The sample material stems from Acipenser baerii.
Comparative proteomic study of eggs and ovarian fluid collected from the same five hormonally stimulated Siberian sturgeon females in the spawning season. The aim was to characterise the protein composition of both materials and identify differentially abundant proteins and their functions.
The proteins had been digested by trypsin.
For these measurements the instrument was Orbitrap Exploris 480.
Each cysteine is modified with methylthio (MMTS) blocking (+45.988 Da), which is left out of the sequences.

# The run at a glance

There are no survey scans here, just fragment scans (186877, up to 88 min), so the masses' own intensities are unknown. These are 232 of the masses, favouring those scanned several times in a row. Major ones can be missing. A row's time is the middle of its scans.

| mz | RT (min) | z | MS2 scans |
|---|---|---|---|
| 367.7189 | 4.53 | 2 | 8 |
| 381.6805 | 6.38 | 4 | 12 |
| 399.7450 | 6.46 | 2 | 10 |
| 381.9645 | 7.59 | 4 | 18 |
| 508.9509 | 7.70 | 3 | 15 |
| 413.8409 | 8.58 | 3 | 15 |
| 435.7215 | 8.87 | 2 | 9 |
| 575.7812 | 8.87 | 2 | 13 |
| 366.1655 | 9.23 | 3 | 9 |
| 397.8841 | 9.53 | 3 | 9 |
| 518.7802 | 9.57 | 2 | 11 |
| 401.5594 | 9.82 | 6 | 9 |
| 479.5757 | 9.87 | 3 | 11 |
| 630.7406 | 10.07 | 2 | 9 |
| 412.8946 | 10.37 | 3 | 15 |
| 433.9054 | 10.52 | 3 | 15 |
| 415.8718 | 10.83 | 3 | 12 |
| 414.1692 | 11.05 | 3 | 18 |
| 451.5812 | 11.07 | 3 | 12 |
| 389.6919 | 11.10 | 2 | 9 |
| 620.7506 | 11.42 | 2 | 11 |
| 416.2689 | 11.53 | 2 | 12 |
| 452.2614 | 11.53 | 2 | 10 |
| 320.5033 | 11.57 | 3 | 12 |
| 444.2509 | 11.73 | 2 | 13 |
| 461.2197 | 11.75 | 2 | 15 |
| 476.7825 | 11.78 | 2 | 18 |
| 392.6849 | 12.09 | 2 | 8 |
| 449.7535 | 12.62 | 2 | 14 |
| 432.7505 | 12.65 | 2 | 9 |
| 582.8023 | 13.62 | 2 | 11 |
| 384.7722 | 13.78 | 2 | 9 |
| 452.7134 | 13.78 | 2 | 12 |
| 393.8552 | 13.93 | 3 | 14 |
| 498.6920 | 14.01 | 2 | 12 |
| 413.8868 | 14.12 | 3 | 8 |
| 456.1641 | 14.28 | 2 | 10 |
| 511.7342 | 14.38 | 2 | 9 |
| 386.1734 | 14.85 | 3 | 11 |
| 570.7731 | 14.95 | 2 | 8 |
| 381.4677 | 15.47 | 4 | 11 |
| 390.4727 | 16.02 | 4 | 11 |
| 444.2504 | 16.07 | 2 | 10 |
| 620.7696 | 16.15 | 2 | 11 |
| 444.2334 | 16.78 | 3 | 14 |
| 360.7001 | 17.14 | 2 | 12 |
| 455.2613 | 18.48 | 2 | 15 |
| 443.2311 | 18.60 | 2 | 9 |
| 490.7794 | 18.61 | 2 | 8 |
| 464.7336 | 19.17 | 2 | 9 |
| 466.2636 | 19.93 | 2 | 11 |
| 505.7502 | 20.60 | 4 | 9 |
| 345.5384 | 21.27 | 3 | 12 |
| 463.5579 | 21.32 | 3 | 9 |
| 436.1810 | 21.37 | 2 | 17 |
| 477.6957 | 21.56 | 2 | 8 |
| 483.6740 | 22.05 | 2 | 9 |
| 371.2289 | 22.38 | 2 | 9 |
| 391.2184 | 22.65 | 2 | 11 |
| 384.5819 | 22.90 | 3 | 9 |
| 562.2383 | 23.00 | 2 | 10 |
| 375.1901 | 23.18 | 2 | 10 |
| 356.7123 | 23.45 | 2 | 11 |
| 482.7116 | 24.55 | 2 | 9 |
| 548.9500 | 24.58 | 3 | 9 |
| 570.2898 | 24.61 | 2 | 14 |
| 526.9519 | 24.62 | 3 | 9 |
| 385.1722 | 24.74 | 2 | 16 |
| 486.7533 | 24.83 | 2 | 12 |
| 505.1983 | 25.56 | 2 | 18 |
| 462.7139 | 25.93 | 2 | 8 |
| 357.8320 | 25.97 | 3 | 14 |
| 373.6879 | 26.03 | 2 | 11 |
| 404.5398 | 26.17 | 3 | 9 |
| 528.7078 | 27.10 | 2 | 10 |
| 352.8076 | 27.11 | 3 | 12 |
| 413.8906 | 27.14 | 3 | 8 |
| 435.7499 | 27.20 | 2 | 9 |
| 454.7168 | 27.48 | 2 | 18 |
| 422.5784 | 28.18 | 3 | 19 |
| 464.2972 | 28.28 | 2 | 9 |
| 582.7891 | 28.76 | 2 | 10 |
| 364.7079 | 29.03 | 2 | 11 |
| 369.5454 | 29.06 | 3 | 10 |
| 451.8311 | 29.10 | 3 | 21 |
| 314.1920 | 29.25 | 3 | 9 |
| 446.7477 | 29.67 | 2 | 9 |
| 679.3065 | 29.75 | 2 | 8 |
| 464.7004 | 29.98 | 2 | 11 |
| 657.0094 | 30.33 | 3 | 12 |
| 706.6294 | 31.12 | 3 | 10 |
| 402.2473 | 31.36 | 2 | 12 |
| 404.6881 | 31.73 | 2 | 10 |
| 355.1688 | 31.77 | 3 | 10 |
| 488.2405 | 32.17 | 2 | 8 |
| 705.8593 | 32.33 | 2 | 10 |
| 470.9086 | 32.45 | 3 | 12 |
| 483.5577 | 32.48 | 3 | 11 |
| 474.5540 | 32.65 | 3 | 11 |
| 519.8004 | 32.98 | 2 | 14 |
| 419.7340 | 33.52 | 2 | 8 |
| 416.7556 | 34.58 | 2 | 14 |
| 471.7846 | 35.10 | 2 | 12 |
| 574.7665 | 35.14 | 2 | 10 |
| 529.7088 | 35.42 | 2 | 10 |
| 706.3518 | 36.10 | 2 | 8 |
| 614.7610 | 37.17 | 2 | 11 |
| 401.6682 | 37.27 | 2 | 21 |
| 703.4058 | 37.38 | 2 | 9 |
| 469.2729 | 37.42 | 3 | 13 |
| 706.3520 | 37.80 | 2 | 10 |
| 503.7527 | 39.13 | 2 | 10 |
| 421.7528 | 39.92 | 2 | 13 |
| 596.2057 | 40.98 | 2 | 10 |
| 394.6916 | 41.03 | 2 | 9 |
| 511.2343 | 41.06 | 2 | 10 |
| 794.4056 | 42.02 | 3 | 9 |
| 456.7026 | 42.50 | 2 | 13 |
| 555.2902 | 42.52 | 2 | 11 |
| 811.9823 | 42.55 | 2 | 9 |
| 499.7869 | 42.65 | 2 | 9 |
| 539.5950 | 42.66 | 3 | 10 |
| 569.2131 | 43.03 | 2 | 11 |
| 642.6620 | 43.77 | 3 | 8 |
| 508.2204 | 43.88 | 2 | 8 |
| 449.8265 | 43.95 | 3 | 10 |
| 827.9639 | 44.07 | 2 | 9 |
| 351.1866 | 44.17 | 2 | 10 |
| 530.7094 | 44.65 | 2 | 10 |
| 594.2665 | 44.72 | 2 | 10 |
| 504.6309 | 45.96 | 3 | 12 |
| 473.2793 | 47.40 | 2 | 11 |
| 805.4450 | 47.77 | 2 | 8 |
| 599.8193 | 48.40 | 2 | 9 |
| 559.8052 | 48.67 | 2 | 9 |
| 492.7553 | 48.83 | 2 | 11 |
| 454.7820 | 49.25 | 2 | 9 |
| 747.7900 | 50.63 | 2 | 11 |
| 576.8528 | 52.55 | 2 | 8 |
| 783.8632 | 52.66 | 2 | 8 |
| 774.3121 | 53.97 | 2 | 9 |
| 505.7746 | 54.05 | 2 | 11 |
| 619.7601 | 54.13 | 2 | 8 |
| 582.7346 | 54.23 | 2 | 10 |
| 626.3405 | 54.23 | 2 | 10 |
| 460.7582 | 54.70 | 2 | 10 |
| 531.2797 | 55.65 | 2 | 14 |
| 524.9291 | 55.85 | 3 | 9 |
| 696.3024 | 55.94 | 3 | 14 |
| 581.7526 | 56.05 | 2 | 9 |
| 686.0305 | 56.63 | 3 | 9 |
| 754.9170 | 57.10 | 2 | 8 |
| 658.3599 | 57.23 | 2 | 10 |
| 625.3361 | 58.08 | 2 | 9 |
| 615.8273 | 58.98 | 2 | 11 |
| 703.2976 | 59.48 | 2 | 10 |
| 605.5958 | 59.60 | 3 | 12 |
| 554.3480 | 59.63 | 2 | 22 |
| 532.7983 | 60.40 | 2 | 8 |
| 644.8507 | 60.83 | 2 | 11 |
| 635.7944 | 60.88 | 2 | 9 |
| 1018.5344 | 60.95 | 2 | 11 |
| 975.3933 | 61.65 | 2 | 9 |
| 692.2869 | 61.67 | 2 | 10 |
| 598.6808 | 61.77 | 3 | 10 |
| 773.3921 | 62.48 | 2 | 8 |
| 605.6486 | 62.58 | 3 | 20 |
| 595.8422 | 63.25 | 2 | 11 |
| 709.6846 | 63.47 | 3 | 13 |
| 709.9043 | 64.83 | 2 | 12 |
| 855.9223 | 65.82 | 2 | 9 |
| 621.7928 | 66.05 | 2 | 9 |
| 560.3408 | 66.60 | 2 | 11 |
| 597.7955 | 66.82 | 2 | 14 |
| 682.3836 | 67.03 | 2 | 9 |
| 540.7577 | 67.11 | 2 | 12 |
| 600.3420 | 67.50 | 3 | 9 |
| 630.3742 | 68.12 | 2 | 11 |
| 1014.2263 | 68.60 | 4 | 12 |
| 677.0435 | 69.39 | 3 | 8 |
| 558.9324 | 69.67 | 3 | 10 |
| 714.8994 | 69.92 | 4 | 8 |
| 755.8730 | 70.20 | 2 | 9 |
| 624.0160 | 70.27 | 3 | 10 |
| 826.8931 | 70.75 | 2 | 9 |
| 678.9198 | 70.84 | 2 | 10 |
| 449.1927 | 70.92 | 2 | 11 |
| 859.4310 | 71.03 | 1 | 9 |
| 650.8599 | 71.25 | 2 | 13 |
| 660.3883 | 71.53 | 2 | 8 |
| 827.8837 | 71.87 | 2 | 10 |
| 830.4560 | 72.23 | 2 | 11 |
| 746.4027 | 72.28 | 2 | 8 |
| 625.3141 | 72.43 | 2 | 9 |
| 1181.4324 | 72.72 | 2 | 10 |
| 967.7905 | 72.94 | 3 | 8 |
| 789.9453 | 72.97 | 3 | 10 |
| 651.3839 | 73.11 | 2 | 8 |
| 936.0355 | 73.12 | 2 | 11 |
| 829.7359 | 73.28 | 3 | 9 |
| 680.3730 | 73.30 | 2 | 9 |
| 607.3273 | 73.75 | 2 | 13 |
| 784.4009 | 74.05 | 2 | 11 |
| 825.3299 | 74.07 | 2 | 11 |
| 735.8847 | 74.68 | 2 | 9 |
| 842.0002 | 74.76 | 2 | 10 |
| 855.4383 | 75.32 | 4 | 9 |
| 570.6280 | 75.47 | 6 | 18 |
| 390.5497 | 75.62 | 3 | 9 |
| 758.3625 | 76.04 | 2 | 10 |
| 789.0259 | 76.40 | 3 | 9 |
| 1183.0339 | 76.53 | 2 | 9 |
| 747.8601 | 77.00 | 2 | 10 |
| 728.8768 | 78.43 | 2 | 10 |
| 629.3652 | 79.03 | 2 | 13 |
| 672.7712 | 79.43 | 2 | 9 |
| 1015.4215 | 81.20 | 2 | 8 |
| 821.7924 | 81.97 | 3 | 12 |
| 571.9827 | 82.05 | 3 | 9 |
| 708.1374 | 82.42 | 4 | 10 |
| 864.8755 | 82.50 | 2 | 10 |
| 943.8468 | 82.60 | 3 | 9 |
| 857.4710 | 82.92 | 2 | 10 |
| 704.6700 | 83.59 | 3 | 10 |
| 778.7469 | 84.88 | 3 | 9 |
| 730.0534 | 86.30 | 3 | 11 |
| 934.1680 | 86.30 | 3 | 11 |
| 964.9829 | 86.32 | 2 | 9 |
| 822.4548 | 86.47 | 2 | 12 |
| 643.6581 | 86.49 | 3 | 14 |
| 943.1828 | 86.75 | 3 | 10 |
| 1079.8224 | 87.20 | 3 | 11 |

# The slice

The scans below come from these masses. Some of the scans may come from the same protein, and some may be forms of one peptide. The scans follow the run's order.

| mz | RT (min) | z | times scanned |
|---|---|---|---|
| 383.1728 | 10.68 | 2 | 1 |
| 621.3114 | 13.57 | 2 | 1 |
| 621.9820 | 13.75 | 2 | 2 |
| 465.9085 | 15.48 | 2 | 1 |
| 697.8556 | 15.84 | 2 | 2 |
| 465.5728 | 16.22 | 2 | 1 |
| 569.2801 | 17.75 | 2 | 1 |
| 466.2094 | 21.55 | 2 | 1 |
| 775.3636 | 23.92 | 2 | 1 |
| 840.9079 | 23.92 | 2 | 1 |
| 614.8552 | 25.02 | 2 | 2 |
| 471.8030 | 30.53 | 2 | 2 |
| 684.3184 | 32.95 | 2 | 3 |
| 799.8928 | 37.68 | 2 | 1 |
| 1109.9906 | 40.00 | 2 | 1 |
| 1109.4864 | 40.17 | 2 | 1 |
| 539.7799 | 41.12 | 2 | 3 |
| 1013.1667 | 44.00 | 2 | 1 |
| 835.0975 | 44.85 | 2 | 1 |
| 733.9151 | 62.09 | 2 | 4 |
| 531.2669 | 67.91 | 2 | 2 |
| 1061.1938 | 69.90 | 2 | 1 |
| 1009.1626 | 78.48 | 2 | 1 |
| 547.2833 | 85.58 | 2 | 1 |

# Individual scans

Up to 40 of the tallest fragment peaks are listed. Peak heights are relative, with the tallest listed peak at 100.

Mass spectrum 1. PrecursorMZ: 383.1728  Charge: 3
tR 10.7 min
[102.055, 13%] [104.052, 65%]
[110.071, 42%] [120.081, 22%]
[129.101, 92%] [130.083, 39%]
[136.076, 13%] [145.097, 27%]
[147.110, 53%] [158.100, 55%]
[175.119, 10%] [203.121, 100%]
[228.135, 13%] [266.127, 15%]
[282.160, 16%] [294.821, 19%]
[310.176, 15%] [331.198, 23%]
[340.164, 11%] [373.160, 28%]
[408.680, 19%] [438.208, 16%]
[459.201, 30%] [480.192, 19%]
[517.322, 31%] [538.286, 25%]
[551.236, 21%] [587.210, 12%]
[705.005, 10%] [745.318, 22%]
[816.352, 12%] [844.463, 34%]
Likeliest peptide: MVTAGHACPSK (99%)
Peak labels:
| m/z | ion |
|---|---|
| 147.110 | y_1 +K |
| 331.198 | y_3 +PS |
| 480.192 | y_4 +C |
| 551.236 | y_5 +A |
| 745.318 | y_7 +GH |
| 373.160 | y_7 2+ |
| 816.352 | y_8 +A |
| 408.680 | y_8 2+ |
| 459.201 | y_9 2+ +T |
| 129.101 | y_1-H2O |
| 203.121 | a_2 |
| 266.127 | internal-AGH |
| 104.052 | immonium M |
| 110.071 | immonium H |

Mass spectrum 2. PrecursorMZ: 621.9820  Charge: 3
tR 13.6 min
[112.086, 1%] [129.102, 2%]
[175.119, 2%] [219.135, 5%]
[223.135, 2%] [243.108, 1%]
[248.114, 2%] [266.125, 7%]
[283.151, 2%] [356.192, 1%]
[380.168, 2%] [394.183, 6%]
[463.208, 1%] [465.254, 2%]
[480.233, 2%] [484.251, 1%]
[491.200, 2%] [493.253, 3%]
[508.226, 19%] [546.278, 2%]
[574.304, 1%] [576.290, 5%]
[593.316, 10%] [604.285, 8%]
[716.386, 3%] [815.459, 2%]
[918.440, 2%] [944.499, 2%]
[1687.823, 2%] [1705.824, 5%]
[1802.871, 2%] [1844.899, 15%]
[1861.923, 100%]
Likeliest peptide: RFNQIGVENTEENRR selected as M+2 (90%)
Peak labels:
| m/z | ion |
|---|---|
| 175.119 | y_1 +R |
| 223.135 | y_3 2+ +NR |
| 574.304 | y_4 +E |
| 918.440 | y_7 +NTE |
| 1705.824 | y_14 |
| 546.278 | b_4 |
| 716.386 | b_6 +IG |
| 815.459 | b_7 +V |
| 944.499 | b_8 +E |
| 1687.823 | b_14 |
| 394.183 | y_6-NH3 2+ |
| 1861.923 | prec |
| 112.086 | immonium R-NH3 |

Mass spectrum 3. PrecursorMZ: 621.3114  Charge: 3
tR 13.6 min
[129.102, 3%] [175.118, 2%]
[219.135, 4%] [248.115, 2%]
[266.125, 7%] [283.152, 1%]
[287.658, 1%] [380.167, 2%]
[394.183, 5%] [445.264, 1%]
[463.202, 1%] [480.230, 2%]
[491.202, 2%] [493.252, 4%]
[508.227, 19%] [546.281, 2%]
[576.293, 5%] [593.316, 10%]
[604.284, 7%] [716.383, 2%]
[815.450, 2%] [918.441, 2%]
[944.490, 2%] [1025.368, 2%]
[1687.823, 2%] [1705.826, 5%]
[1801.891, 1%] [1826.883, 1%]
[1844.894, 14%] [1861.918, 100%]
Likeliest peptide: RFNQIGVENTEENRR (90%)
Peak labels:
| m/z | ion |
|---|---|
| 175.118 | y_1 +R |
| 445.264 | y_3 +NR |
| 287.658 | y_4 2+ +E |
| 918.441 | y_7 +NTE |
| 1705.826 | y_14 |
| 546.281 | b_4 |
| 716.383 | b_6 +IG |
| 815.450 | b_7 +V |
| 944.490 | b_8 +E |
| 1687.823 | b_14 |
| 394.183 | y_6-NH3 2+ |
| 1861.918 | prec |

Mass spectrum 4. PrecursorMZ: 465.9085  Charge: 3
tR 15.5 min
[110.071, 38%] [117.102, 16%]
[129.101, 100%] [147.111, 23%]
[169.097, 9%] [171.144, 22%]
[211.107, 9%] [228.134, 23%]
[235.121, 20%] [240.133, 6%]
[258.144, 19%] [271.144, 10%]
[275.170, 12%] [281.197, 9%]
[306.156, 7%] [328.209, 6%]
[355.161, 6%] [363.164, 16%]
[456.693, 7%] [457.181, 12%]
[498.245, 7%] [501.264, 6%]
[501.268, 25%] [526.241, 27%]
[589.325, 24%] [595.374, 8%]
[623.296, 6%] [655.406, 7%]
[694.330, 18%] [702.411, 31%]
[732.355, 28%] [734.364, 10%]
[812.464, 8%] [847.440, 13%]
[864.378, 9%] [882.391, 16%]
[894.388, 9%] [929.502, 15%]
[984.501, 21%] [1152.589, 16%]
Likeliest peptide: PHQYPALSPEQK selected as M+1 (99%)
Peak labels:
| m/z | ion |
|---|---|
| 147.111 | y_1 +K |
| 275.170 | y_2 +Q |
| 501.268 | y_4 +PE |
| 235.121 | b_2 +PH |
| 526.241 | b_4 +QY |
| 623.296 | b_5 +P |
| 694.330 | b_6 +A |
| 129.101 | y_1-H2O |
| 258.144 | y_2-NH3 |
| 498.245 | a_4 |
| 355.161 | internal-PEQ |
| 110.071 | immonium H |

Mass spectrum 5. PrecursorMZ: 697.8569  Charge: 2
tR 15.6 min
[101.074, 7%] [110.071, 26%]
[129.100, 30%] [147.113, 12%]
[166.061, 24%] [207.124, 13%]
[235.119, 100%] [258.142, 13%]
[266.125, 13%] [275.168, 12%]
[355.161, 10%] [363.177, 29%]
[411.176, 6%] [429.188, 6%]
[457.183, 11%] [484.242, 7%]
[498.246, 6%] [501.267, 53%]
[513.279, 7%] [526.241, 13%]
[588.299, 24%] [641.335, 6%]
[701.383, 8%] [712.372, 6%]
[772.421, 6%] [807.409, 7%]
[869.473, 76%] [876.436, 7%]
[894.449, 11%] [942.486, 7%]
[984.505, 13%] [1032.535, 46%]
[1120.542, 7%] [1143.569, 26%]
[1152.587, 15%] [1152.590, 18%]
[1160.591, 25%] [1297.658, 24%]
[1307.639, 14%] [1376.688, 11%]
Likeliest peptide: PHQYPALSPEQK (99%)
Peak labels:
| m/z | ion |
|---|---|
| 147.113 | y_1 +K |
| 275.168 | y_2 +Q |
| 501.267 | y_4 +PE |
| 588.299 | y_5 +S |
| 701.383 | y_6 +L |
| 772.421 | y_7 +A |
| 869.473 | y_8 +P |
| 1032.535 | y_9 +Y |
| 1160.591 | y_10 +Q |
| 1297.658 | y_11 +H |
| 235.119 | b_2 +PH |
| 363.177 | b_3 +Q |
| 526.241 | b_4 +Y |
| 807.409 | b_7 +PAL |
| 894.449 | b_8 +S |
| 1120.542 | b_10 +PE |
| 258.142 | y_2-NH3 |
| 484.242 | y_4-NH3 |
| 1143.569 | y_10-NH3 |
| 876.436 | b_8-H2O |
| 207.124 | a_2 |
| 498.246 | a_4 |
| 266.125 | internal-HQ |
| 355.161 | internal-PEQ |
| 429.188 | internal-HQY |
| 110.071 | immonium H |

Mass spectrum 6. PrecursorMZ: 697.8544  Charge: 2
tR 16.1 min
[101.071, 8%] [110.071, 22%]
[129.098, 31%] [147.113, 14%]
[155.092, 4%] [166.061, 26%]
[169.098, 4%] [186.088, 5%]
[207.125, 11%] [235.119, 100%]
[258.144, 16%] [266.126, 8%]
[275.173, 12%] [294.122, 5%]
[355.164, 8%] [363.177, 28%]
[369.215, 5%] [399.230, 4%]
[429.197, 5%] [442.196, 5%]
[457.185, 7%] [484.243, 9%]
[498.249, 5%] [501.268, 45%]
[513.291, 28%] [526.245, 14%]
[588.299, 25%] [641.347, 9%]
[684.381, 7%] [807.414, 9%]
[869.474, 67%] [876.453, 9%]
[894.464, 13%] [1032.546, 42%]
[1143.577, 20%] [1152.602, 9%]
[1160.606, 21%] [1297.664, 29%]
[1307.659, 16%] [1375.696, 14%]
The same precursor as scan 5 and at about the same time. Shared peaks include scan 5's y_1, y_2, y_4, y_5, y_8, y_9, y_10 and y_11.
Likeliest peptide: PHQYPALSPEQK (99%)
Peak labels:
| m/z | ion |
|---|---|
| 147.113 | y_1 +K |
| 275.173 | y_2 +Q |
| 501.268 | y_4 +PE |
| 588.299 | y_5 +S |
| 869.474 | y_8 +PAL |
| 1032.546 | y_9 +Y |
| 1160.606 | y_10 +Q |
| 1297.664 | y_11 +H |
| 235.119 | b_2 +PH |
| 363.177 | b_3 +Q |
| 526.245 | b_4 +Y |
| 807.414 | b_7 +PAL |
| 894.464 | b_8 +S |
| 258.144 | y_2-NH3 |
| 484.243 | y_4-NH3 |
| 1143.577 | y_10-NH3 |
| 876.453 | b_8-H2O |
| 207.125 | a_2 |
| 498.249 | a_4 |
| 169.098 | internal-PA |
| 266.126 | internal-HQ |
| 355.164 | internal-PEQ |
| 369.215 | internal-PALS |
| 442.196 | internal-SPEQ |
| 101.071 | immonium Q |
| 110.071 | immonium H |

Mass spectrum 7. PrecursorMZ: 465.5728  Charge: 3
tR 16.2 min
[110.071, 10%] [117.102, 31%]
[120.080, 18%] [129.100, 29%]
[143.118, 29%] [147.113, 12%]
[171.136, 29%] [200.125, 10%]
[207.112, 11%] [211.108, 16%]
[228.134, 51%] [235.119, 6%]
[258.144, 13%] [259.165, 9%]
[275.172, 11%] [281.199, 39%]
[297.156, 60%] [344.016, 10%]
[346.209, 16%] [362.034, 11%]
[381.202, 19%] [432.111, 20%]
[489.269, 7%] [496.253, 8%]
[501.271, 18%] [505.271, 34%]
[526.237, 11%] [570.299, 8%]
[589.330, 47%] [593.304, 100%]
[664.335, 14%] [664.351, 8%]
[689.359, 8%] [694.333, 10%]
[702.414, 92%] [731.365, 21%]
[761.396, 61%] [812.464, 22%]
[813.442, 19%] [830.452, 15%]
The same neutral mass as scan 6, at another charge and at about the same time. Recurring here: that scan's b_2, b_4, y_1, y_2 and y_4.
Likeliest peptide: PHQYPALSPEQK (90%)
Peak labels:
| m/z | ion |
|---|---|
| 147.113 | y_1 +K |
| 275.172 | y_2 +Q |
| 501.271 | y_4 +PE |
| 235.119 | b_2 +PH |
| 526.237 | b_4 +QY |
| 694.333 | b_6 +PA |
| 496.253 | b_9 2+ +LSP |
| 258.144 | y_2-NH3 |
| 110.071 | immonium H |

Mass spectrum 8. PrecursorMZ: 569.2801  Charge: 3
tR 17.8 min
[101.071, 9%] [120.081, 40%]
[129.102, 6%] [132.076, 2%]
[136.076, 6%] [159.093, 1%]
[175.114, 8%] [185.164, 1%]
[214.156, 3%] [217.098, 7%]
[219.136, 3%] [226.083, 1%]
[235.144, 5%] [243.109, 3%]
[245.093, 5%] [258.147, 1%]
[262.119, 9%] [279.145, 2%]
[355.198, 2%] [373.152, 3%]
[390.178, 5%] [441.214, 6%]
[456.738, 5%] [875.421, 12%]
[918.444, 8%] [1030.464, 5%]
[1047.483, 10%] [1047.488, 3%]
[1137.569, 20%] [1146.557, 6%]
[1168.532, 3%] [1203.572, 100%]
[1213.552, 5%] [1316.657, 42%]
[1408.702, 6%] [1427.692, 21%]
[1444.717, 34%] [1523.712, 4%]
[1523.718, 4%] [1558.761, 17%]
Likeliest peptide: FNQIGVENTEENRR (99%)
Peak labels:
| m/z | ion |
|---|---|
| 918.444 | y_7 |
| 1047.483 | y_8 +E |
| 1146.557 | y_9 +V |
| 1203.572 | y_10 +G |
| 1316.657 | y_11 +I |
| 1444.717 | y_12 +Q |
| 1558.761 | y_13 +N |
| 262.119 | b_2 +FN |
| 390.178 | b_3 +Q |
| 279.145 | y_4-NH3 2+ |
| 1030.464 | y_8-NH3 |
| 1427.692 | y_12-NH3 |
| 245.093 | b_2-NH3 |
| 373.152 | b_3-NH3 |
| 243.109 | internal-NQ |
| 101.071 | immonium Q |
| 120.081 | immonium F |

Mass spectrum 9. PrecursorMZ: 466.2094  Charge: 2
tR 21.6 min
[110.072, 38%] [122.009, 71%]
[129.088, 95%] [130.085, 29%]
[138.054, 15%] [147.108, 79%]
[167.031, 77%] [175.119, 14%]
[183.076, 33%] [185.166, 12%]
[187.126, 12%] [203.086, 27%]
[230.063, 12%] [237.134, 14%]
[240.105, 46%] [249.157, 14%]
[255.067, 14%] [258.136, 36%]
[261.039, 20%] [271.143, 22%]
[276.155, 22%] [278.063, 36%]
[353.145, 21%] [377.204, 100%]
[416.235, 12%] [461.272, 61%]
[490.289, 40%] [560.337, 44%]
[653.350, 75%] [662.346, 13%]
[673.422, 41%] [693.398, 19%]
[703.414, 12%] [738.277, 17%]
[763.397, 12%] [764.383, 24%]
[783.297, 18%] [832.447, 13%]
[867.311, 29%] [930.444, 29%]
Likeliest peptide: CQYITEK selected as M+1 (98%)
Peak labels:
| m/z | ion |
|---|---|
| 276.155 | y_2 +EK |
| 377.204 | y_3 +T |
| 490.289 | y_4 +I |
| 653.350 | y_5 +Y |
| 278.063 | b_2 +CQ |
| 130.085 | y_1-NH3 |
| 237.134 | y_4-NH3 2+ |
| 763.397 | y_6-H2O |
| 764.383 | y_6-NH3 |
| 261.039 | b_2-NH3 |
| 122.009 | a_1 |

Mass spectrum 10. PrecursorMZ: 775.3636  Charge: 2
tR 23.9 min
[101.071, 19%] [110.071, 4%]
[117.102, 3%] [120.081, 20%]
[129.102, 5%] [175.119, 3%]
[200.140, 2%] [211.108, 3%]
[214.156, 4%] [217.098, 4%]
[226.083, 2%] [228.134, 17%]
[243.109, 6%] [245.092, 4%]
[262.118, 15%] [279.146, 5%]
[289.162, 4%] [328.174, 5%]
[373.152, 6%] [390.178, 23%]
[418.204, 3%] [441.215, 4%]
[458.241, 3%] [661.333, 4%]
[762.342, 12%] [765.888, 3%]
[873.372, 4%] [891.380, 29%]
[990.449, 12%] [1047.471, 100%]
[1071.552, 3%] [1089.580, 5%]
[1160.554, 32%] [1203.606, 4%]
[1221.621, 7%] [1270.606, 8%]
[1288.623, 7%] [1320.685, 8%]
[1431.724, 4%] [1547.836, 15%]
Relative to scan 8, this peptide measures about 156.11 Da lighter. Recurring here: scan 8's b_2 and b_3. Shifted by that mass: scan 8's y_7 to 762.342 (y_6 here), y_8 to 891.380 (y_7 here), y_9 to 990.449 (y_8 here), y_10 to 1047.471 (y_9 here), y_11 to 1160.554 (y_10 here).
Likeliest peptide: FNQIGVENTEENR (99%)
Peak labels:
| m/z | ion |
|---|---|
| 175.119 | y_1 +R |
| 289.162 | y_2 +N |
| 418.204 | y_3 +E |
| 762.342 | y_6 +NTE |
| 891.380 | y_7 +E |
| 990.449 | y_8 +V |
| 1047.471 | y_9 +G |
| 1160.554 | y_10 +I |
| 1288.623 | y_11 +Q |
| 262.118 | b_2 +FN |
| 390.178 | b_3 +Q |
| 873.372 | y_7-H2O |
| 1270.606 | y_11-H2O |
| 245.092 | b_2-NH3 |
| 373.152 | b_3-NH3 |
| 243.109 | internal-NQ |
| 101.071 | immonium Q |
| 120.081 | immonium F |

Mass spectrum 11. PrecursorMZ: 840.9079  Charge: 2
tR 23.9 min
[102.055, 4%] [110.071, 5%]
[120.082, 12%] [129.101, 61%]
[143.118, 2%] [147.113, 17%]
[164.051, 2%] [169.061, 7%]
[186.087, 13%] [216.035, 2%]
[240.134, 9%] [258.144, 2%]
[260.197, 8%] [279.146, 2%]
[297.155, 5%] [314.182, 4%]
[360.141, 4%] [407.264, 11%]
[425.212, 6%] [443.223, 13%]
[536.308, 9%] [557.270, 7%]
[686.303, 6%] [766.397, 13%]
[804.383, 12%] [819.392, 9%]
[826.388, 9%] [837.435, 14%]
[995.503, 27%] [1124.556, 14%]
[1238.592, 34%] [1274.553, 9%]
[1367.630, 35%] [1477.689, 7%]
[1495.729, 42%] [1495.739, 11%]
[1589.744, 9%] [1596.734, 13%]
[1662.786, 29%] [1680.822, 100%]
Likeliest peptide: GQKENESAATEEFIK (99%)
Peak labels:
| m/z | ion |
|---|---|
| 147.113 | y_1 +K |
| 260.197 | y_2 +I |
| 407.264 | y_3 +F |
| 536.308 | y_4 +E |
| 766.397 | y_6 +TE |
| 837.435 | y_7 +A |
| 995.503 | y_9 +SA |
| 1124.556 | y_10 +E |
| 1238.592 | y_11 +N |
| 1367.630 | y_12 +E |
| 1495.729 | y_13 +K |
| 186.087 | b_2 +GQ |
| 314.182 | b_3 +K |
| 443.223 | b_4 +E |
| 557.270 | b_5 +N |
| 686.303 | b_6 +E |
| 1274.553 | b_12 |
| 129.101 | y_1-H2O |
| 169.061 | b_2-NH3 |
| 297.155 | b_3-NH3 |
| 425.212 | b_4-H2O |
| 240.134 | internal-KE-H2O |
| 258.144 | internal-KE |
| 360.141 | internal-TEE |
| 102.055 | immonium E |
| 120.082 | immonium F |

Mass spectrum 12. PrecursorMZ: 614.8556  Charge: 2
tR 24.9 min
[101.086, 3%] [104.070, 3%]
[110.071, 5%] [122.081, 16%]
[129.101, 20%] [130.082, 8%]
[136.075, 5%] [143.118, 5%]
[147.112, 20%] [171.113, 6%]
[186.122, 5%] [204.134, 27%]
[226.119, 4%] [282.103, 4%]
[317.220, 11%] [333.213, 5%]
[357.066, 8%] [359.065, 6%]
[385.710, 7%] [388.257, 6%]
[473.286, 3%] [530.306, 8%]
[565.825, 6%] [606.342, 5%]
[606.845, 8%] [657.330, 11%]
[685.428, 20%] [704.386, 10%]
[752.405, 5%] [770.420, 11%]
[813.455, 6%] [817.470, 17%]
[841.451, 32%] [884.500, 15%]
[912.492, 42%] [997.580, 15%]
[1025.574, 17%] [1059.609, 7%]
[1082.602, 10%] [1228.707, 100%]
Likeliest peptide: RAEVNSLAALGK (99%)
Peak labels:
| m/z | ion |
|---|---|
| 147.112 | y_1 +K |
| 204.134 | y_2 +G |
| 317.220 | y_3 +L |
| 388.257 | y_4 +A |
| 657.330 | b_6 |
| 770.420 | b_7 +L |
| 385.710 | b_7 2+ |
| 841.451 | b_8 +A |
| 912.492 | b_9 +A |
| 1025.574 | b_10 +L |
| 1082.602 | b_11 +G |
| 129.101 | y_1-H2O |
| 752.405 | b_7-H2O |
| 813.455 | a_8 |
| 884.500 | a_9 |
| 997.580 | a_10 |
| 606.342 | prec-NH3 2+ |
| 1228.707 | prec |
| 606.845 | prec-NH3 2+ isotope |

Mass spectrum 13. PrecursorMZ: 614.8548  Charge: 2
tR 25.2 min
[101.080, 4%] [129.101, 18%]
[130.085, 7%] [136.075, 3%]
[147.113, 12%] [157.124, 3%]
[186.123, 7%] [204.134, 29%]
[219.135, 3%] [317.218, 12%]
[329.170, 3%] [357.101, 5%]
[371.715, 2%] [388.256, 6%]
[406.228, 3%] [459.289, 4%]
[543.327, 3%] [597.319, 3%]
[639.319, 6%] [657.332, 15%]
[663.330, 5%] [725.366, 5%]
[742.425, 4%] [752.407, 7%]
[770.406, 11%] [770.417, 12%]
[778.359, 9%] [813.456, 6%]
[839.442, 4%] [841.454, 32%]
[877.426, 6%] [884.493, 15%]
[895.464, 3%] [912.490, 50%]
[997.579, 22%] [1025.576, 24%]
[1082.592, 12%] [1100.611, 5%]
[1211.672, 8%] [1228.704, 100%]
Same precursor as scan 12 and at about the same time. Recurring here: scan 12's b_8, b_9, b_10, b_11, y_1, y_2, y_3 and y_4.
Likeliest peptide: RAEVNSLAALGK (99%)
Peak labels:
| m/z | ion |
|---|---|
| 147.113 | y_1 +K |
| 204.134 | y_2 +G |
| 317.218 | y_3 +L |
| 388.256 | y_4 +A |
| 459.289 | y_5 +A |
| 657.332 | b_6 |
| 329.170 | b_6 2+ |
| 770.417 | b_7 +L |
| 841.454 | b_8 +A |
| 912.490 | b_9 +A |
| 1025.576 | b_10 +L |
| 1082.592 | b_11 +G |
| 129.101 | y_1-H2O |
| 130.085 | y_1-NH3 |
| 186.123 | y_2-H2O |
| 639.319 | b_6-H2O |
| 752.407 | b_7-H2O |
| 895.464 | b_9-NH3 |
| 742.425 | a_7 |
| 813.456 | a_8 |
| 884.493 | a_9 |
| 997.579 | a_10 |
| 1228.704 | prec |

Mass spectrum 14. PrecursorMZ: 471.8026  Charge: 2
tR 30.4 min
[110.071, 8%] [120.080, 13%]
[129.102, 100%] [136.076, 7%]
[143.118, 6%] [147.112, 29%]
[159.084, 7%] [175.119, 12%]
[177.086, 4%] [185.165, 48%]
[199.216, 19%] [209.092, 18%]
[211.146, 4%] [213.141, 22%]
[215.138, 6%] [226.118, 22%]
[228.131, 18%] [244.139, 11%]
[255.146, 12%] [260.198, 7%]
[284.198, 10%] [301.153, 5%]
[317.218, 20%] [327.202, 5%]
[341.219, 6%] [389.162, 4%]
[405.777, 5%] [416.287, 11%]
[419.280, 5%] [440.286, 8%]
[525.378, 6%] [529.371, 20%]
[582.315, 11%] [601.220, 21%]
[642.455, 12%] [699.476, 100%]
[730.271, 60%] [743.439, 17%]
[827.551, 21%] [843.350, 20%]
Likeliest peptide: DKGILVGIK (99%)
Peak labels:
| m/z | ion |
|---|---|
| 147.112 | y_1 +K |
| 260.198 | y_2 +I |
| 317.218 | y_3 +G |
| 416.287 | y_4 +V |
| 529.371 | y_5 +L |
| 642.455 | y_6 +I |
| 699.476 | y_7 +G |
| 301.153 | b_3 +DKG |
| 129.102 | y_1-H2O |
| 405.777 | y_8-NH3 2+ |
| 226.118 | b_2-H2O |
| 284.198 | internal-GIL |

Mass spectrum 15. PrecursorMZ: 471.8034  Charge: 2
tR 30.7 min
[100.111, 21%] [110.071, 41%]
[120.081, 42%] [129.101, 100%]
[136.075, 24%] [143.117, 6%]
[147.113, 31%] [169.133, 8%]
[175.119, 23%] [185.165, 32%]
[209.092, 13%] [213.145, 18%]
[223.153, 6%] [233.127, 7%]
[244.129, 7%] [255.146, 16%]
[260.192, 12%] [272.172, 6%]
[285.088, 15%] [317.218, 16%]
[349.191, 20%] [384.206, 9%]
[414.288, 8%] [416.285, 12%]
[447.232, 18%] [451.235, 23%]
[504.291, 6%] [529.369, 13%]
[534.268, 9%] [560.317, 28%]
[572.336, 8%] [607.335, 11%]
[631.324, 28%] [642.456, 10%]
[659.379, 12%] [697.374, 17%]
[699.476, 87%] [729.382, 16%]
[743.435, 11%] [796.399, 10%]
The same precursor as scan 14 and at about the same time. Shared peaks include that scan's y_1, y_2, y_3, y_4, y_5, y_6 and y_7.
Likeliest peptide: DKGILVGIK (99%)
Peak labels:
| m/z | ion |
|---|---|
| 147.113 | y_1 +K |
| 260.192 | y_2 +I |
| 317.218 | y_3 +G |
| 416.285 | y_4 +V |
| 529.369 | y_5 +L |
| 642.456 | y_6 +I |
| 699.476 | y_7 +G |
| 414.288 | y_8 2+ +K |
| 244.129 | b_2 +DK |
| 129.101 | y_1-H2O |

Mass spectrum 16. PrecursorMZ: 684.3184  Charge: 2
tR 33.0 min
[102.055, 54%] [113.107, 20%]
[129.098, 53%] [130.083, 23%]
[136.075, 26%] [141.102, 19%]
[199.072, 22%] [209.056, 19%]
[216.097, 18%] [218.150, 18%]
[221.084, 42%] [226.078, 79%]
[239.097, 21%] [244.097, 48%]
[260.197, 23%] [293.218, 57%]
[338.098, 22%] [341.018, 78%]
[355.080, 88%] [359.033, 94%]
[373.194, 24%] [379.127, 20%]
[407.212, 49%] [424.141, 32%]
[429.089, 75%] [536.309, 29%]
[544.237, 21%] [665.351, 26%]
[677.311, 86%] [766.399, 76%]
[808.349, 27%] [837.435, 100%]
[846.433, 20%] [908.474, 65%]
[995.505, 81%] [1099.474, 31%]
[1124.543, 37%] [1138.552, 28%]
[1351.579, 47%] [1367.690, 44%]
Compared with scan 11, this peptide measures about 313.18 Da lighter. Shared peaks include scan 11's y_2, y_4, y_6, y_7, y_9 and y_10.
Likeliest peptide: ENESAATEEFIK (99%)
Peak labels:
| m/z | ion |
|---|---|
| 260.197 | y_2 +IK |
| 536.309 | y_4 +EF |
| 665.351 | y_5 +E |
| 766.399 | y_6 +T |
| 837.435 | y_7 +A |
| 908.474 | y_8 +A |
| 995.505 | y_9 +S |
| 1124.543 | y_10 +E |
| 102.055 | a_1 |
| 216.097 | a_2 |

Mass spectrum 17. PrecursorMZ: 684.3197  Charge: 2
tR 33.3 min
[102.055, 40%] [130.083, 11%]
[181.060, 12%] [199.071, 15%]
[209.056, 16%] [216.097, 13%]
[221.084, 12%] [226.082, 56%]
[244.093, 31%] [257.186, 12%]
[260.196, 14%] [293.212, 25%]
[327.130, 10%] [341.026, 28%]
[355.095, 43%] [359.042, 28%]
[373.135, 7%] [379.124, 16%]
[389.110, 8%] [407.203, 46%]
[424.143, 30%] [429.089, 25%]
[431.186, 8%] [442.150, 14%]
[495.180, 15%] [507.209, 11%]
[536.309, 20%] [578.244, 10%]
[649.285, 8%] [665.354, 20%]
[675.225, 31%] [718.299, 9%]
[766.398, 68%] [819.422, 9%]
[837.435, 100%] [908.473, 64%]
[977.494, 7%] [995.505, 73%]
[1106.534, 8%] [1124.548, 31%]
Same precursor as scan 16 and at about the same time. The peaks in common include scan 16's y_2, y_4, y_5, y_6, y_7, y_8, y_9 and y_10.
Likeliest peptide: ENESAATEEFIK (99%)
Peak labels:
| m/z | ion |
|---|---|
| 260.196 | y_2 +IK |
| 536.309 | y_4 +EF |
| 665.354 | y_5 +E |
| 766.398 | y_6 +T |
| 837.435 | y_7 +A |
| 908.473 | y_8 +A |
| 995.505 | y_9 +S |
| 1124.548 | y_10 +E |
| 244.093 | b_2 +EN |
| 373.135 | b_3 +E |
| 819.422 | y_7-H2O |
| 977.494 | y_9-H2O |
| 1106.534 | y_10-H2O |
| 226.082 | b_2-H2O |
| 102.055 | a_1 |
| 216.097 | a_2 |
| 507.209 | internal-TEEF |

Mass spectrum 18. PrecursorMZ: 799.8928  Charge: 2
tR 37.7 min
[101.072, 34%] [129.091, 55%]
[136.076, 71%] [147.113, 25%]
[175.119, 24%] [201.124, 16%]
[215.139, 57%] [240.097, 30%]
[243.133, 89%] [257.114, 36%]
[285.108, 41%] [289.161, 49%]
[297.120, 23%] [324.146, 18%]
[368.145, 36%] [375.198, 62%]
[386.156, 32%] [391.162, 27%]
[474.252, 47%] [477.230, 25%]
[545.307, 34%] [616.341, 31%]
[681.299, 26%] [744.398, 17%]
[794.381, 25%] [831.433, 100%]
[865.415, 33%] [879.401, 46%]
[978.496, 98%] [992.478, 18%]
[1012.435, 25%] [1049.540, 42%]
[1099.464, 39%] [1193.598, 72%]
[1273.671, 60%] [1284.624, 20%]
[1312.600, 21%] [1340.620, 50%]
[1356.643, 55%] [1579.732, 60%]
Likeliest peptide: IEYGSAFSQAAVGGNK (99%)
Peak labels:
| m/z | ion |
|---|---|
| 147.113 | y_1 +K |
| 375.198 | y_4 +GGN |
| 545.307 | y_6 +AV |
| 616.341 | y_7 +A |
| 744.398 | y_8 +Q |
| 831.433 | y_9 +S |
| 978.496 | y_10 +F |
| 1049.540 | y_11 +A |
| 1193.598 | y_13 +GS |
| 1356.643 | y_14 +Y |
| 243.133 | b_2 +IE |
| 215.139 | a_2 |
| 101.072 | immonium Q |
| 136.076 | immonium Y |

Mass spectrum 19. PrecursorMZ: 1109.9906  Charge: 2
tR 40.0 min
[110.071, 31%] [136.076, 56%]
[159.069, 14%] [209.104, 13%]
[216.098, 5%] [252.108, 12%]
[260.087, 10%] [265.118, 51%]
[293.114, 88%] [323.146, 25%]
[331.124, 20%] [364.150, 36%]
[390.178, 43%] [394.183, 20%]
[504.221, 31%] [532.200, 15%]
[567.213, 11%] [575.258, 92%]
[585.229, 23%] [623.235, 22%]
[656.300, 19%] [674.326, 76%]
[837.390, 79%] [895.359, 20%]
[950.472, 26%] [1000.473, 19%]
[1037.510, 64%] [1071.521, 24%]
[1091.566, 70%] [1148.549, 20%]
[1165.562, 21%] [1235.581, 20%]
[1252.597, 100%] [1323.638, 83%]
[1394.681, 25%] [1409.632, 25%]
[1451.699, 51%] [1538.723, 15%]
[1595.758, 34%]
Likeliest peptide: YEASGDGSGAASQSLYVANHAY selected as M+1 (99%)
Peak labels:
| m/z | ion |
|---|---|
| 390.178 | y_3 +HAY |
| 504.221 | y_4 +N |
| 575.258 | y_5 +A |
| 674.326 | y_6 +V |
| 837.390 | y_7 +Y |
| 950.472 | y_8 +L |
| 1037.510 | y_9 +S |
| 1165.562 | y_10 +Q |
| 1252.597 | y_11 +S |
| 1323.638 | y_12 +A |
| 1394.681 | y_13 +A |
| 1451.699 | y_14 +G |
| 1538.723 | y_15 +S |
| 1595.758 | y_16 +G |
| 293.114 | b_2 +YE |
| 364.150 | b_3 +A |
| 623.235 | b_6 +SGD |
| 1148.549 | y_10-NH3 |
| 1235.581 | y_11-NH3 |
| 265.118 | a_2 |
| 209.104 | internal-HA |
| 216.098 | internal-SQ |
| 252.108 | internal-NH |
| 260.087 | internal-SGD |
| 323.146 | internal-ANH |
| 331.124 | internal-ASGD |
| 394.183 | internal-ANHA |
| 110.071 | immonium H |
| 136.076 | immonium Y |

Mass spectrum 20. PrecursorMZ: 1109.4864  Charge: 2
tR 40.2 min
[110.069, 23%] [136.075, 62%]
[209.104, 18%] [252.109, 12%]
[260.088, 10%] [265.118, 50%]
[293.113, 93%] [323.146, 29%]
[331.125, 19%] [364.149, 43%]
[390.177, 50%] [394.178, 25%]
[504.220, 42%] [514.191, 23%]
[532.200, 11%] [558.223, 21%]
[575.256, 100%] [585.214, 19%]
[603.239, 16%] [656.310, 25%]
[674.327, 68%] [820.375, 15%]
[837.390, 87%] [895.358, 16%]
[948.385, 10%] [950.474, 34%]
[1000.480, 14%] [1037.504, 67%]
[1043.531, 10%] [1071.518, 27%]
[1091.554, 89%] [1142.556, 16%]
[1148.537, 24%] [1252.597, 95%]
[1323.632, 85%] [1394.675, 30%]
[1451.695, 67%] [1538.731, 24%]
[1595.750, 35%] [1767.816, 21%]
Likeliest peptide: YEASGDGSGAASQSLYVANHAY (99%)
Peak labels:
| m/z | ion |
|---|---|
| 390.177 | y_3 +HAY |
| 504.220 | y_4 +N |
| 575.256 | y_5 +A |
| 674.327 | y_6 +V |
| 837.390 | y_7 +Y |
| 950.474 | y_8 +L |
| 1037.504 | y_9 +S |
| 1252.597 | y_11 +SQ |
| 1323.632 | y_12 +A |
| 1394.675 | y_13 +A |
| 1451.695 | y_14 +G |
| 1538.731 | y_15 +S |
| 1595.750 | y_16 +G |
| 1767.816 | y_18 +GD |
| 293.113 | b_2 +YE |
| 364.149 | b_3 +A |
| 895.358 | b_10 |
| 558.223 | y_5-NH3 |
| 820.375 | y_7-NH3 |
| 1148.537 | y_10-NH3 |
| 948.385 | b_11-H2O |
| 265.118 | a_2 |
| 209.104 | internal-HA |
| 252.109 | internal-NH |
| 260.088 | internal-SGD |
| 323.146 | internal-ANH |
| 331.125 | internal-ASGD |
| 110.069 | immonium H |
| 136.075 | immonium Y |

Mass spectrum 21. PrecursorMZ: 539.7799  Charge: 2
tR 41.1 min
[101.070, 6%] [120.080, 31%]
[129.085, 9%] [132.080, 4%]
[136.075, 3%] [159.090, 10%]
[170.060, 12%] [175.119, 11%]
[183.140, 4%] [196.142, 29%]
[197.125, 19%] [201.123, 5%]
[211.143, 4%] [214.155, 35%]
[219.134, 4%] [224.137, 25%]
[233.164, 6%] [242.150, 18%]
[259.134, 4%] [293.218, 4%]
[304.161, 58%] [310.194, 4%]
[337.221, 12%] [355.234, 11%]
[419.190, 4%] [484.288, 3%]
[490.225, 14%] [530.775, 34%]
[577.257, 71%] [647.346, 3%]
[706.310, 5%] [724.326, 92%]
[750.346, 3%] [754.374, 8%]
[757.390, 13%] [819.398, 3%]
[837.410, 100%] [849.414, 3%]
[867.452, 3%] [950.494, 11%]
Likeliest peptide: QLLFSADER (99%)
Peak labels:
| m/z | ion |
|---|---|
| 175.119 | y_1 +R |
| 304.161 | y_2 +E |
| 419.190 | y_3 +D |
| 490.225 | y_4 +A |
| 577.257 | y_5 +S |
| 724.326 | y_6 +F |
| 837.410 | y_7 +L |
| 950.494 | y_8 +L |
| 242.150 | b_2 +QL |
| 355.234 | b_3 +L |
| 706.310 | y_6-H2O |
| 819.398 | y_7-H2O |
| 224.137 | b_2-H2O |
| 337.221 | b_3-H2O |
| 484.288 | b_4-H2O |
| 757.390 | b_7-H2O |
| 101.070 | a_1 |
| 214.155 | a_2 |
| 530.775 | prec-H2O 2+ |
| 120.080 | immonium F |

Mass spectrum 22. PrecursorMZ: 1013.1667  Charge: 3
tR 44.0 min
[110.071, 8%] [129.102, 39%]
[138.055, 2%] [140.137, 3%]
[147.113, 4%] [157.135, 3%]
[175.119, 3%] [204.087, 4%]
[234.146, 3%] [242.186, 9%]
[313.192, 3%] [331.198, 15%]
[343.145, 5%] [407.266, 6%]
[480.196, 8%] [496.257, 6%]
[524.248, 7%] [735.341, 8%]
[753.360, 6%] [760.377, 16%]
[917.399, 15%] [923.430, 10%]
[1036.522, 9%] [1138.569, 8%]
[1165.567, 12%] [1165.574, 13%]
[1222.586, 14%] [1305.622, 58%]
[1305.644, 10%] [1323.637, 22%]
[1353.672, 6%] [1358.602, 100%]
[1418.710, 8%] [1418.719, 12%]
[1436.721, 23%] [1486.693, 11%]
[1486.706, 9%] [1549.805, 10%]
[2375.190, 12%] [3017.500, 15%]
Likeliest peptide: ALSDHHVYLEGTLLKPNMVTAGHACPSK selected as M+2 (99%)
Peak labels:
| m/z | ion |
|---|---|
| 147.113 | y_1 +K |
| 234.146 | y_2 +S |
| 331.198 | y_3 +P |
| 480.196 | y_4 +C |
| 917.399 | y_9 |
| 1358.602 | y_13 |
| 1486.693 | y_14 +K |
| 1138.569 | y_21 2+ |
| 2375.190 | y_22 +V |
| 524.248 | b_5 |
| 760.377 | b_7 +HV |
| 1036.522 | b_9 +YL |
| 1165.567 | b_10 +E |
| 1222.586 | b_11 +G |
| 1323.637 | b_12 +T |
| 1436.721 | b_13 +L |
| 1549.805 | b_14 +L |
| 129.102 | y_1-H2O |
| 735.341 | y_14-NH3 2+ |
| 1305.622 | b_12-H2O |
| 1418.710 | b_13-H2O |
| 157.135 | a_2 |
| 242.186 | internal-LK |
| 343.145 | internal-PNM |
| 110.071 | immonium H |

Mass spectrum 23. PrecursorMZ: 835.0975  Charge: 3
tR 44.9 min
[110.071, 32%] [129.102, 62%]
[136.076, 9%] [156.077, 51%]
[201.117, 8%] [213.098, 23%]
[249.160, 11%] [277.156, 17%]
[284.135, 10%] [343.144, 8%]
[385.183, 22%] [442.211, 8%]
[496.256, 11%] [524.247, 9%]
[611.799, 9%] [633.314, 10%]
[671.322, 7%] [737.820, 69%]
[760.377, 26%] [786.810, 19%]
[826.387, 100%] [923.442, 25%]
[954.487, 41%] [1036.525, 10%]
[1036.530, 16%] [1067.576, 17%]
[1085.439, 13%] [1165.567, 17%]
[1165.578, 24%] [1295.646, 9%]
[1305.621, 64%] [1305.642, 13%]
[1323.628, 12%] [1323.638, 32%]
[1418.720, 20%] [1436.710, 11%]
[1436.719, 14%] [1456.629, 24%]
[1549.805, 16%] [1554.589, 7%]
Likeliest peptide: ALSDHHVYLEGTLLKPNMVTAGH (99%)
Peak labels:
| m/z | ion |
|---|---|
| 156.077 | y_1 +H |
| 213.098 | y_2 +G |
| 284.135 | y_3 +A |
| 385.183 | y_4 +T |
| 826.387 | y_8 |
| 954.487 | y_9 +K |
| 1067.576 | y_10 +L |
| 524.247 | b_5 |
| 760.377 | b_7 +HV |
| 923.442 | b_8 +Y |
| 1036.525 | b_9 +L |
| 1165.567 | b_10 +E |
| 611.799 | b_11 2+ +G |
| 1323.628 | b_12 +T |
| 1436.719 | b_13 +L |
| 1549.805 | b_14 +L |
| 1305.621 | b_12-H2O |
| 1418.720 | b_13-H2O |
| 496.256 | a_5 |
| 1295.646 | a_12 |
| 249.160 | internal-YL-CO |
| 277.156 | internal-YL |
| 343.144 | internal-PNM |
| 442.211 | internal-PNMV |
| 110.071 | immonium H |
| 136.076 | immonium Y |

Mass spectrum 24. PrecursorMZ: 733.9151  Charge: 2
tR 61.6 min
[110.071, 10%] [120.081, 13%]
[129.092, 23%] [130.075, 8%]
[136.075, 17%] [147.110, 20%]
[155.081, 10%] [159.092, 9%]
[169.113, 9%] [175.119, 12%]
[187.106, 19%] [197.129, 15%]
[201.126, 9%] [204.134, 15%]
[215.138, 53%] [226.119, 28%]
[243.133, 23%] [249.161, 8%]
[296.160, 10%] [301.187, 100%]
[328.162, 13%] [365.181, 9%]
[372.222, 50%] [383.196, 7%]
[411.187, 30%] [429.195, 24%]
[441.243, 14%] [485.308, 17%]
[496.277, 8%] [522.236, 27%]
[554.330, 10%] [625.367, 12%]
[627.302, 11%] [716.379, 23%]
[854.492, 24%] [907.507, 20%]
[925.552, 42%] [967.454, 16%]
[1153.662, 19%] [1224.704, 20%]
Likeliest peptide: ELADIAQQIIAPGK (99%)
Peak labels:
| m/z | ion |
|---|---|
| 147.110 | y_1 +K |
| 204.134 | y_2 +G |
| 301.187 | y_3 +P |
| 372.222 | y_4 +A |
| 485.308 | y_5 +I |
| 925.552 | y_9 |
| 1153.662 | y_11 +DI |
| 1224.704 | y_12 +A |
| 243.133 | b_2 +EL |
| 429.195 | b_4 +AD |
| 187.106 | y_2-NH3 |
| 296.160 | b_3-H2O |
| 411.187 | b_4-H2O |
| 215.138 | a_2 |
| 155.081 | internal-PG |
| 226.119 | internal-APG |
| 328.162 | internal-AQQ |
| 441.243 | internal-IAQQ |

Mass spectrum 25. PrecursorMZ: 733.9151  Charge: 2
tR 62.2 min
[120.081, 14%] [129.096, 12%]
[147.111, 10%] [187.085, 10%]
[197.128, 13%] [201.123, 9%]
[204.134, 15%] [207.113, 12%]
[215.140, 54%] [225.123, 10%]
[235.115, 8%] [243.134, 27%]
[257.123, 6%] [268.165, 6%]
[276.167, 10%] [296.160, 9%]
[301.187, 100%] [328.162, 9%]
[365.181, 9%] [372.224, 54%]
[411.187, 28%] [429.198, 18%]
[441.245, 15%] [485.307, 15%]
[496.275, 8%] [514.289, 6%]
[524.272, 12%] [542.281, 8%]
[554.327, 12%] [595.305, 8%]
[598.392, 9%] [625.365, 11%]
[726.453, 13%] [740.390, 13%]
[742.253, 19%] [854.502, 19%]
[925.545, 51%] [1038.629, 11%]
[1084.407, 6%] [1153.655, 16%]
Same precursor as scan 24. The peaks in common include scan 24's b_4, y_1, y_2, y_3, y_4, y_5, y_9 and y_11.
Likeliest peptide: ELADIAQQIIAPGK (99%)
Peak labels:
| m/z | ion |
|---|---|
| 147.111 | y_1 +K |
| 204.134 | y_2 +G |
| 301.187 | y_3 +P |
| 372.224 | y_4 +A |
| 485.307 | y_5 +I |
| 598.392 | y_6 +I |
| 726.453 | y_7 +Q |
| 854.502 | y_8 +Q |
| 925.545 | y_9 +A |
| 1038.629 | y_10 +I |
| 1153.655 | y_11 +D |
| 243.134 | b_2 +EL |
| 429.198 | b_4 +AD |
| 542.281 | b_5 +I |
| 225.123 | b_2-H2O |
| 296.160 | b_3-H2O |
| 411.187 | b_4-H2O |
| 524.272 | b_5-H2O |
| 595.305 | b_6-H2O |
| 215.140 | a_2 |
| 514.289 | a_5 |
| 257.123 | internal-QQ |
| 328.162 | internal-AQQ |
| 441.245 | internal-IAQQ |

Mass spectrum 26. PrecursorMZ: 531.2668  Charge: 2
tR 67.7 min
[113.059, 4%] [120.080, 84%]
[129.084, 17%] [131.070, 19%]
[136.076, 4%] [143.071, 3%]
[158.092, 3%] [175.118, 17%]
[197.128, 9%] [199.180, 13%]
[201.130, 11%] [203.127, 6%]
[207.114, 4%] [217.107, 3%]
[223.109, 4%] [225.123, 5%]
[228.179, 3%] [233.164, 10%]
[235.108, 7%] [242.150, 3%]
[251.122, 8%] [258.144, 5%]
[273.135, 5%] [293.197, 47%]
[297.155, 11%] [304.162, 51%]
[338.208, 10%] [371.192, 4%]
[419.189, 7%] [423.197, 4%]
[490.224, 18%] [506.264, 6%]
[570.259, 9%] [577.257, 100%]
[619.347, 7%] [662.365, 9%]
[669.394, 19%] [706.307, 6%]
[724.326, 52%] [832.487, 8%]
Relative to scan 21, this peptide measures about 17.03 Da lighter. The peaks in common include scan 21's y_1, y_2, y_3, y_4, y_5 and y_6. Moved by the same mass: that scan's b_2 to 225.123, b_3 to 338.208.
Likeliest peptide: [Gln->pyro-Glu]-QLLFSADER (99%)
Peak labels:
| m/z | ion |
|---|---|
| 175.118 | y_1 +R |
| 304.162 | y_2 +E |
| 419.189 | y_3 +D |
| 490.224 | y_4 +A |
| 577.257 | y_5 +S |
| 724.326 | y_6 +F |
| 225.123 | b_2 +[Gln->pyro-Glu]-QL |
| 338.208 | b_3 +L |
| 158.092 | y_1-NH3 |
| 207.114 | b_2-H2O |
| 197.128 | a_2 |
| 235.108 | internal-FS |
| 120.080 | immonium F |

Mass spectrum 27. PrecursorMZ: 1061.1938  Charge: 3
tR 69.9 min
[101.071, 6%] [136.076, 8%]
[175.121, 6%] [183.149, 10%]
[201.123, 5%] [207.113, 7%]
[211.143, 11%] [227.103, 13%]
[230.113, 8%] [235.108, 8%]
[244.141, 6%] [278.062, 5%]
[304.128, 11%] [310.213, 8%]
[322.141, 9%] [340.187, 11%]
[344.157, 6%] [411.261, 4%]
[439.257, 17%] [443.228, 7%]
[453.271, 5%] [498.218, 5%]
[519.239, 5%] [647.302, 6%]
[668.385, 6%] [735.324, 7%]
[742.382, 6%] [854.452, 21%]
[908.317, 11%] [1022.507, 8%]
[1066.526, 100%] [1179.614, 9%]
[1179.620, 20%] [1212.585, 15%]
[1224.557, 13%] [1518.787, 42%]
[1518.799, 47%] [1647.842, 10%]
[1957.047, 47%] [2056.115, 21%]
Likeliest peptide: YASICQQN[Deamidated]GIVPIVEPEILPDGEHDLKR selected as M+1 (80%); else YASICQ[Deamidated]QNGIVPIVEPEILPDGEHDLKR selected as M+1 (5%)
Peak labels (first sequence):
| m/z | ion |
|---|---|
| 175.121 | y_1 +R |
| 668.385 | y_5 |
| 854.452 | y_7 +GE |
| 1066.526 | y_9 +PD |
| 1179.614 | y_10 +L |
| 1518.787 | y_13 +PEI |
| 1647.842 | y_14 +E |
| 1957.047 | y_17 +PIV |
| 2056.115 | y_18 +V |
| 235.108 | b_2 +YA |
| 322.141 | b_3 +S |
| 1224.557 | b_11 |
| 304.128 | b_3-H2O |
| 207.113 | a_2 |
| 183.149 | internal-PI-CO |
| 201.123 | internal-SI |
| 211.143 | internal-PI |
| 227.103 | internal-EP |
| 278.062 | internal-CQ |
| 310.213 | internal-IVP |
| 340.187 | internal-PEI |
| 439.257 | internal-PIVE |
| 453.271 | internal-PEIL |
| 101.071 | immonium Q |
| 136.076 | immonium Y |

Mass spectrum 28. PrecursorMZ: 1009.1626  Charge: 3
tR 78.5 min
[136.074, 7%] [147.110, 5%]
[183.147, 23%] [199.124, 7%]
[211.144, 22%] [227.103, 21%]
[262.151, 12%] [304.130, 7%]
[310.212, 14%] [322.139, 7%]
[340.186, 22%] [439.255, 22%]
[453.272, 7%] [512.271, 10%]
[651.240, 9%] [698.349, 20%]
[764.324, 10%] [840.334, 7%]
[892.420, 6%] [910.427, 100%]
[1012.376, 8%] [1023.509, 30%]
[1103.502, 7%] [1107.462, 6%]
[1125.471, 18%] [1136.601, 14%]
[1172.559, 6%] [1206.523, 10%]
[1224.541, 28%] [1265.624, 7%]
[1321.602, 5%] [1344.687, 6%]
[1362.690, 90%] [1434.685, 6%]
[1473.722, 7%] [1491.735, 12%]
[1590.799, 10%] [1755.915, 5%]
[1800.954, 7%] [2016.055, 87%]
Likeliest peptide: YASICQQN[Deamidated]GIVPIVEPEILPDGEHDLK selected as M+1 (85%)
Peak labels:
| m/z | ion |
|---|---|
| 147.110 | y_1 +K |
| 698.349 | y_6 |
| 910.427 | y_8 +PD |
| 1023.509 | y_9 +L |
| 1136.601 | y_10 +I |
| 1265.624 | y_11 +E |
| 1362.690 | y_12 +P |
| 1491.735 | y_13 +E |
| 1590.799 | y_14 +V |
| 1800.954 | y_16 +PI |
| 322.139 | b_3 +YAS |
| 840.334 | b_7 |
| 1012.376 | b_9 +N[Deamidated]G |
| 1125.471 | b_10 +I |
| 1224.541 | b_11 +V |
| 1321.602 | b_12 +P |
| 1434.685 | b_13 +I |
| 892.420 | y_8-H2O |
| 1344.687 | y_12-H2O |
| 1473.722 | y_13-H2O |
| 304.130 | b_3-H2O |
| 1107.462 | b_10-H2O |
| 1206.523 | b_11-H2O |
| 183.147 | internal-PI-CO |
| 211.144 | internal-PI |
| 227.103 | internal-EP |
| 310.212 | internal-IVP |
| 340.186 | internal-PEI |
| 439.255 | internal-PIVE |
| 453.272 | internal-PEIL |
| 651.240 | internal-PDGEHD |
| 136.074 | immonium Y |

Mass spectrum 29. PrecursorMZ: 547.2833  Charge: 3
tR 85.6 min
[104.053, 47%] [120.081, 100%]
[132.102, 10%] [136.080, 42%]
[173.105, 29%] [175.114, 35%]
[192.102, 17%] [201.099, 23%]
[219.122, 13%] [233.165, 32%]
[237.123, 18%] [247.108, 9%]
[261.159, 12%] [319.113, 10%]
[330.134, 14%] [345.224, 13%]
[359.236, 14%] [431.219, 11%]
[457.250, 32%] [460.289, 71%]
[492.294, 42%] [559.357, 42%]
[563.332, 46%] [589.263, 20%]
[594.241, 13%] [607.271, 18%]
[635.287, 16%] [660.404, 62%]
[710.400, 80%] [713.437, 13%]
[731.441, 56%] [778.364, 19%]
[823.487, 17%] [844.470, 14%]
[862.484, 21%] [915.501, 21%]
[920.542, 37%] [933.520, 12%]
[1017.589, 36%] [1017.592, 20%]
Likeliest peptide: YTAEEIAMATVTALR (99%)
Peak labels:
| m/z | ion |
|---|---|
| 460.289 | y_4 |
| 559.357 | y_5 +V |
| 660.404 | y_6 +T |
| 731.441 | y_7 +A |
| 862.484 | y_8 +M |
| 933.520 | y_9 +A |
| 594.241 | b_5 |
| 778.364 | b_7 +IA |
| 713.437 | y_7-H2O |
| 844.470 | y_8-H2O |
| 915.501 | y_9-H2O |
| 247.108 | b_2-H2O |
| 237.123 | a_2 |
| 104.053 | immonium M |

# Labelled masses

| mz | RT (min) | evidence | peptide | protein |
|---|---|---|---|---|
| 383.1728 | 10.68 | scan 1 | MVTAGHACPSK | ALDOC |
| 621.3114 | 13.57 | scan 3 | RFNQIGVENTEENRR | ALDOC |
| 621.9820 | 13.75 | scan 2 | RFNQIGVENTEENRR selected as M+2 | ALDOC |
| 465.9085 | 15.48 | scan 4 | PHQYPALSPEQK selected as M+1 | ALDOC |
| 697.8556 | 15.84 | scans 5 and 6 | PHQYPALSPEQK | ALDOC |
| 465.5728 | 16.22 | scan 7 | PHQYPALSPEQK | ALDOC |
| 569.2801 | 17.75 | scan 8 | FNQIGVENTEENRR | ALDOC |
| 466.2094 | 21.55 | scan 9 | CQYITEK selected as M+1 | ALDOC |
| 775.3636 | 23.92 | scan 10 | FNQIGVENTEENR | ALDOC |
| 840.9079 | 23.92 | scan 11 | GQKENESAATEEFIK | ALDOC |
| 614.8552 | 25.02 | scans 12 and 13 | RAEVNSLAALGK | ALDOC |
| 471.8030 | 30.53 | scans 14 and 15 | DKGILVGIK | ALDOC |
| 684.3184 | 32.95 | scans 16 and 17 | ENESAATEEFIK | ALDOC |
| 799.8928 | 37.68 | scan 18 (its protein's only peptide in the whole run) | IEYGSAFSQAAVGGNK | Lysyl oxidase homolog (A0A662YPS5) (rests on one peptide) |
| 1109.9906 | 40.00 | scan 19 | YEASGDGSGAASQSLYVANHAY selected as M+1 | ALDOC |
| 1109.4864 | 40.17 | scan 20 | YEASGDGSGAASQSLYVANHAY | ALDOC |
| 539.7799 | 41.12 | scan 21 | QLLFSADER | ALDOC |
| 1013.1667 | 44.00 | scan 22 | ALSDHHVYLEGTLLKPNMVTAGHACPSK selected as M+2 | ALDOC |
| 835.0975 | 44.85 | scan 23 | ALSDHHVYLEGTLLKPNMVTAGH | ALDOC |
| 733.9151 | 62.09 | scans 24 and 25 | ELADIAQQIIAPGK | ALDOC |
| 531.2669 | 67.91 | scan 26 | [Gln->pyro-Glu]-QLLFSADER | ALDOC |
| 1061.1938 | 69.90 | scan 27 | YASICQQN[Deamidated]GIVPIVEPEILPDGEHDLKR selected as M+1 (uncertain) | a variant or close relative of ALDOC |
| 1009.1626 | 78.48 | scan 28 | YASICQQN[Deamidated]GIVPIVEPEILPDGEHDLK selected as M+1 | a variant or close relative of ALDOC |
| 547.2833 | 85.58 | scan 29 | YTAEEIAMATVTALR | ALDOC |

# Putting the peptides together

- Scans 1, 2, 3, 4, 5, 6, 7, 8, 9, 10, 11, 12, 13, 14, 15, 16, 17, 19, 20, 21, 22, 23, 24, 25, 26, 27, 28 and 29: 18 peptides of Fructose-bisphosphate aldolase (ALDOC, A0AAD8CTE5, Acipenser oxyrinchus) or of its close relatives.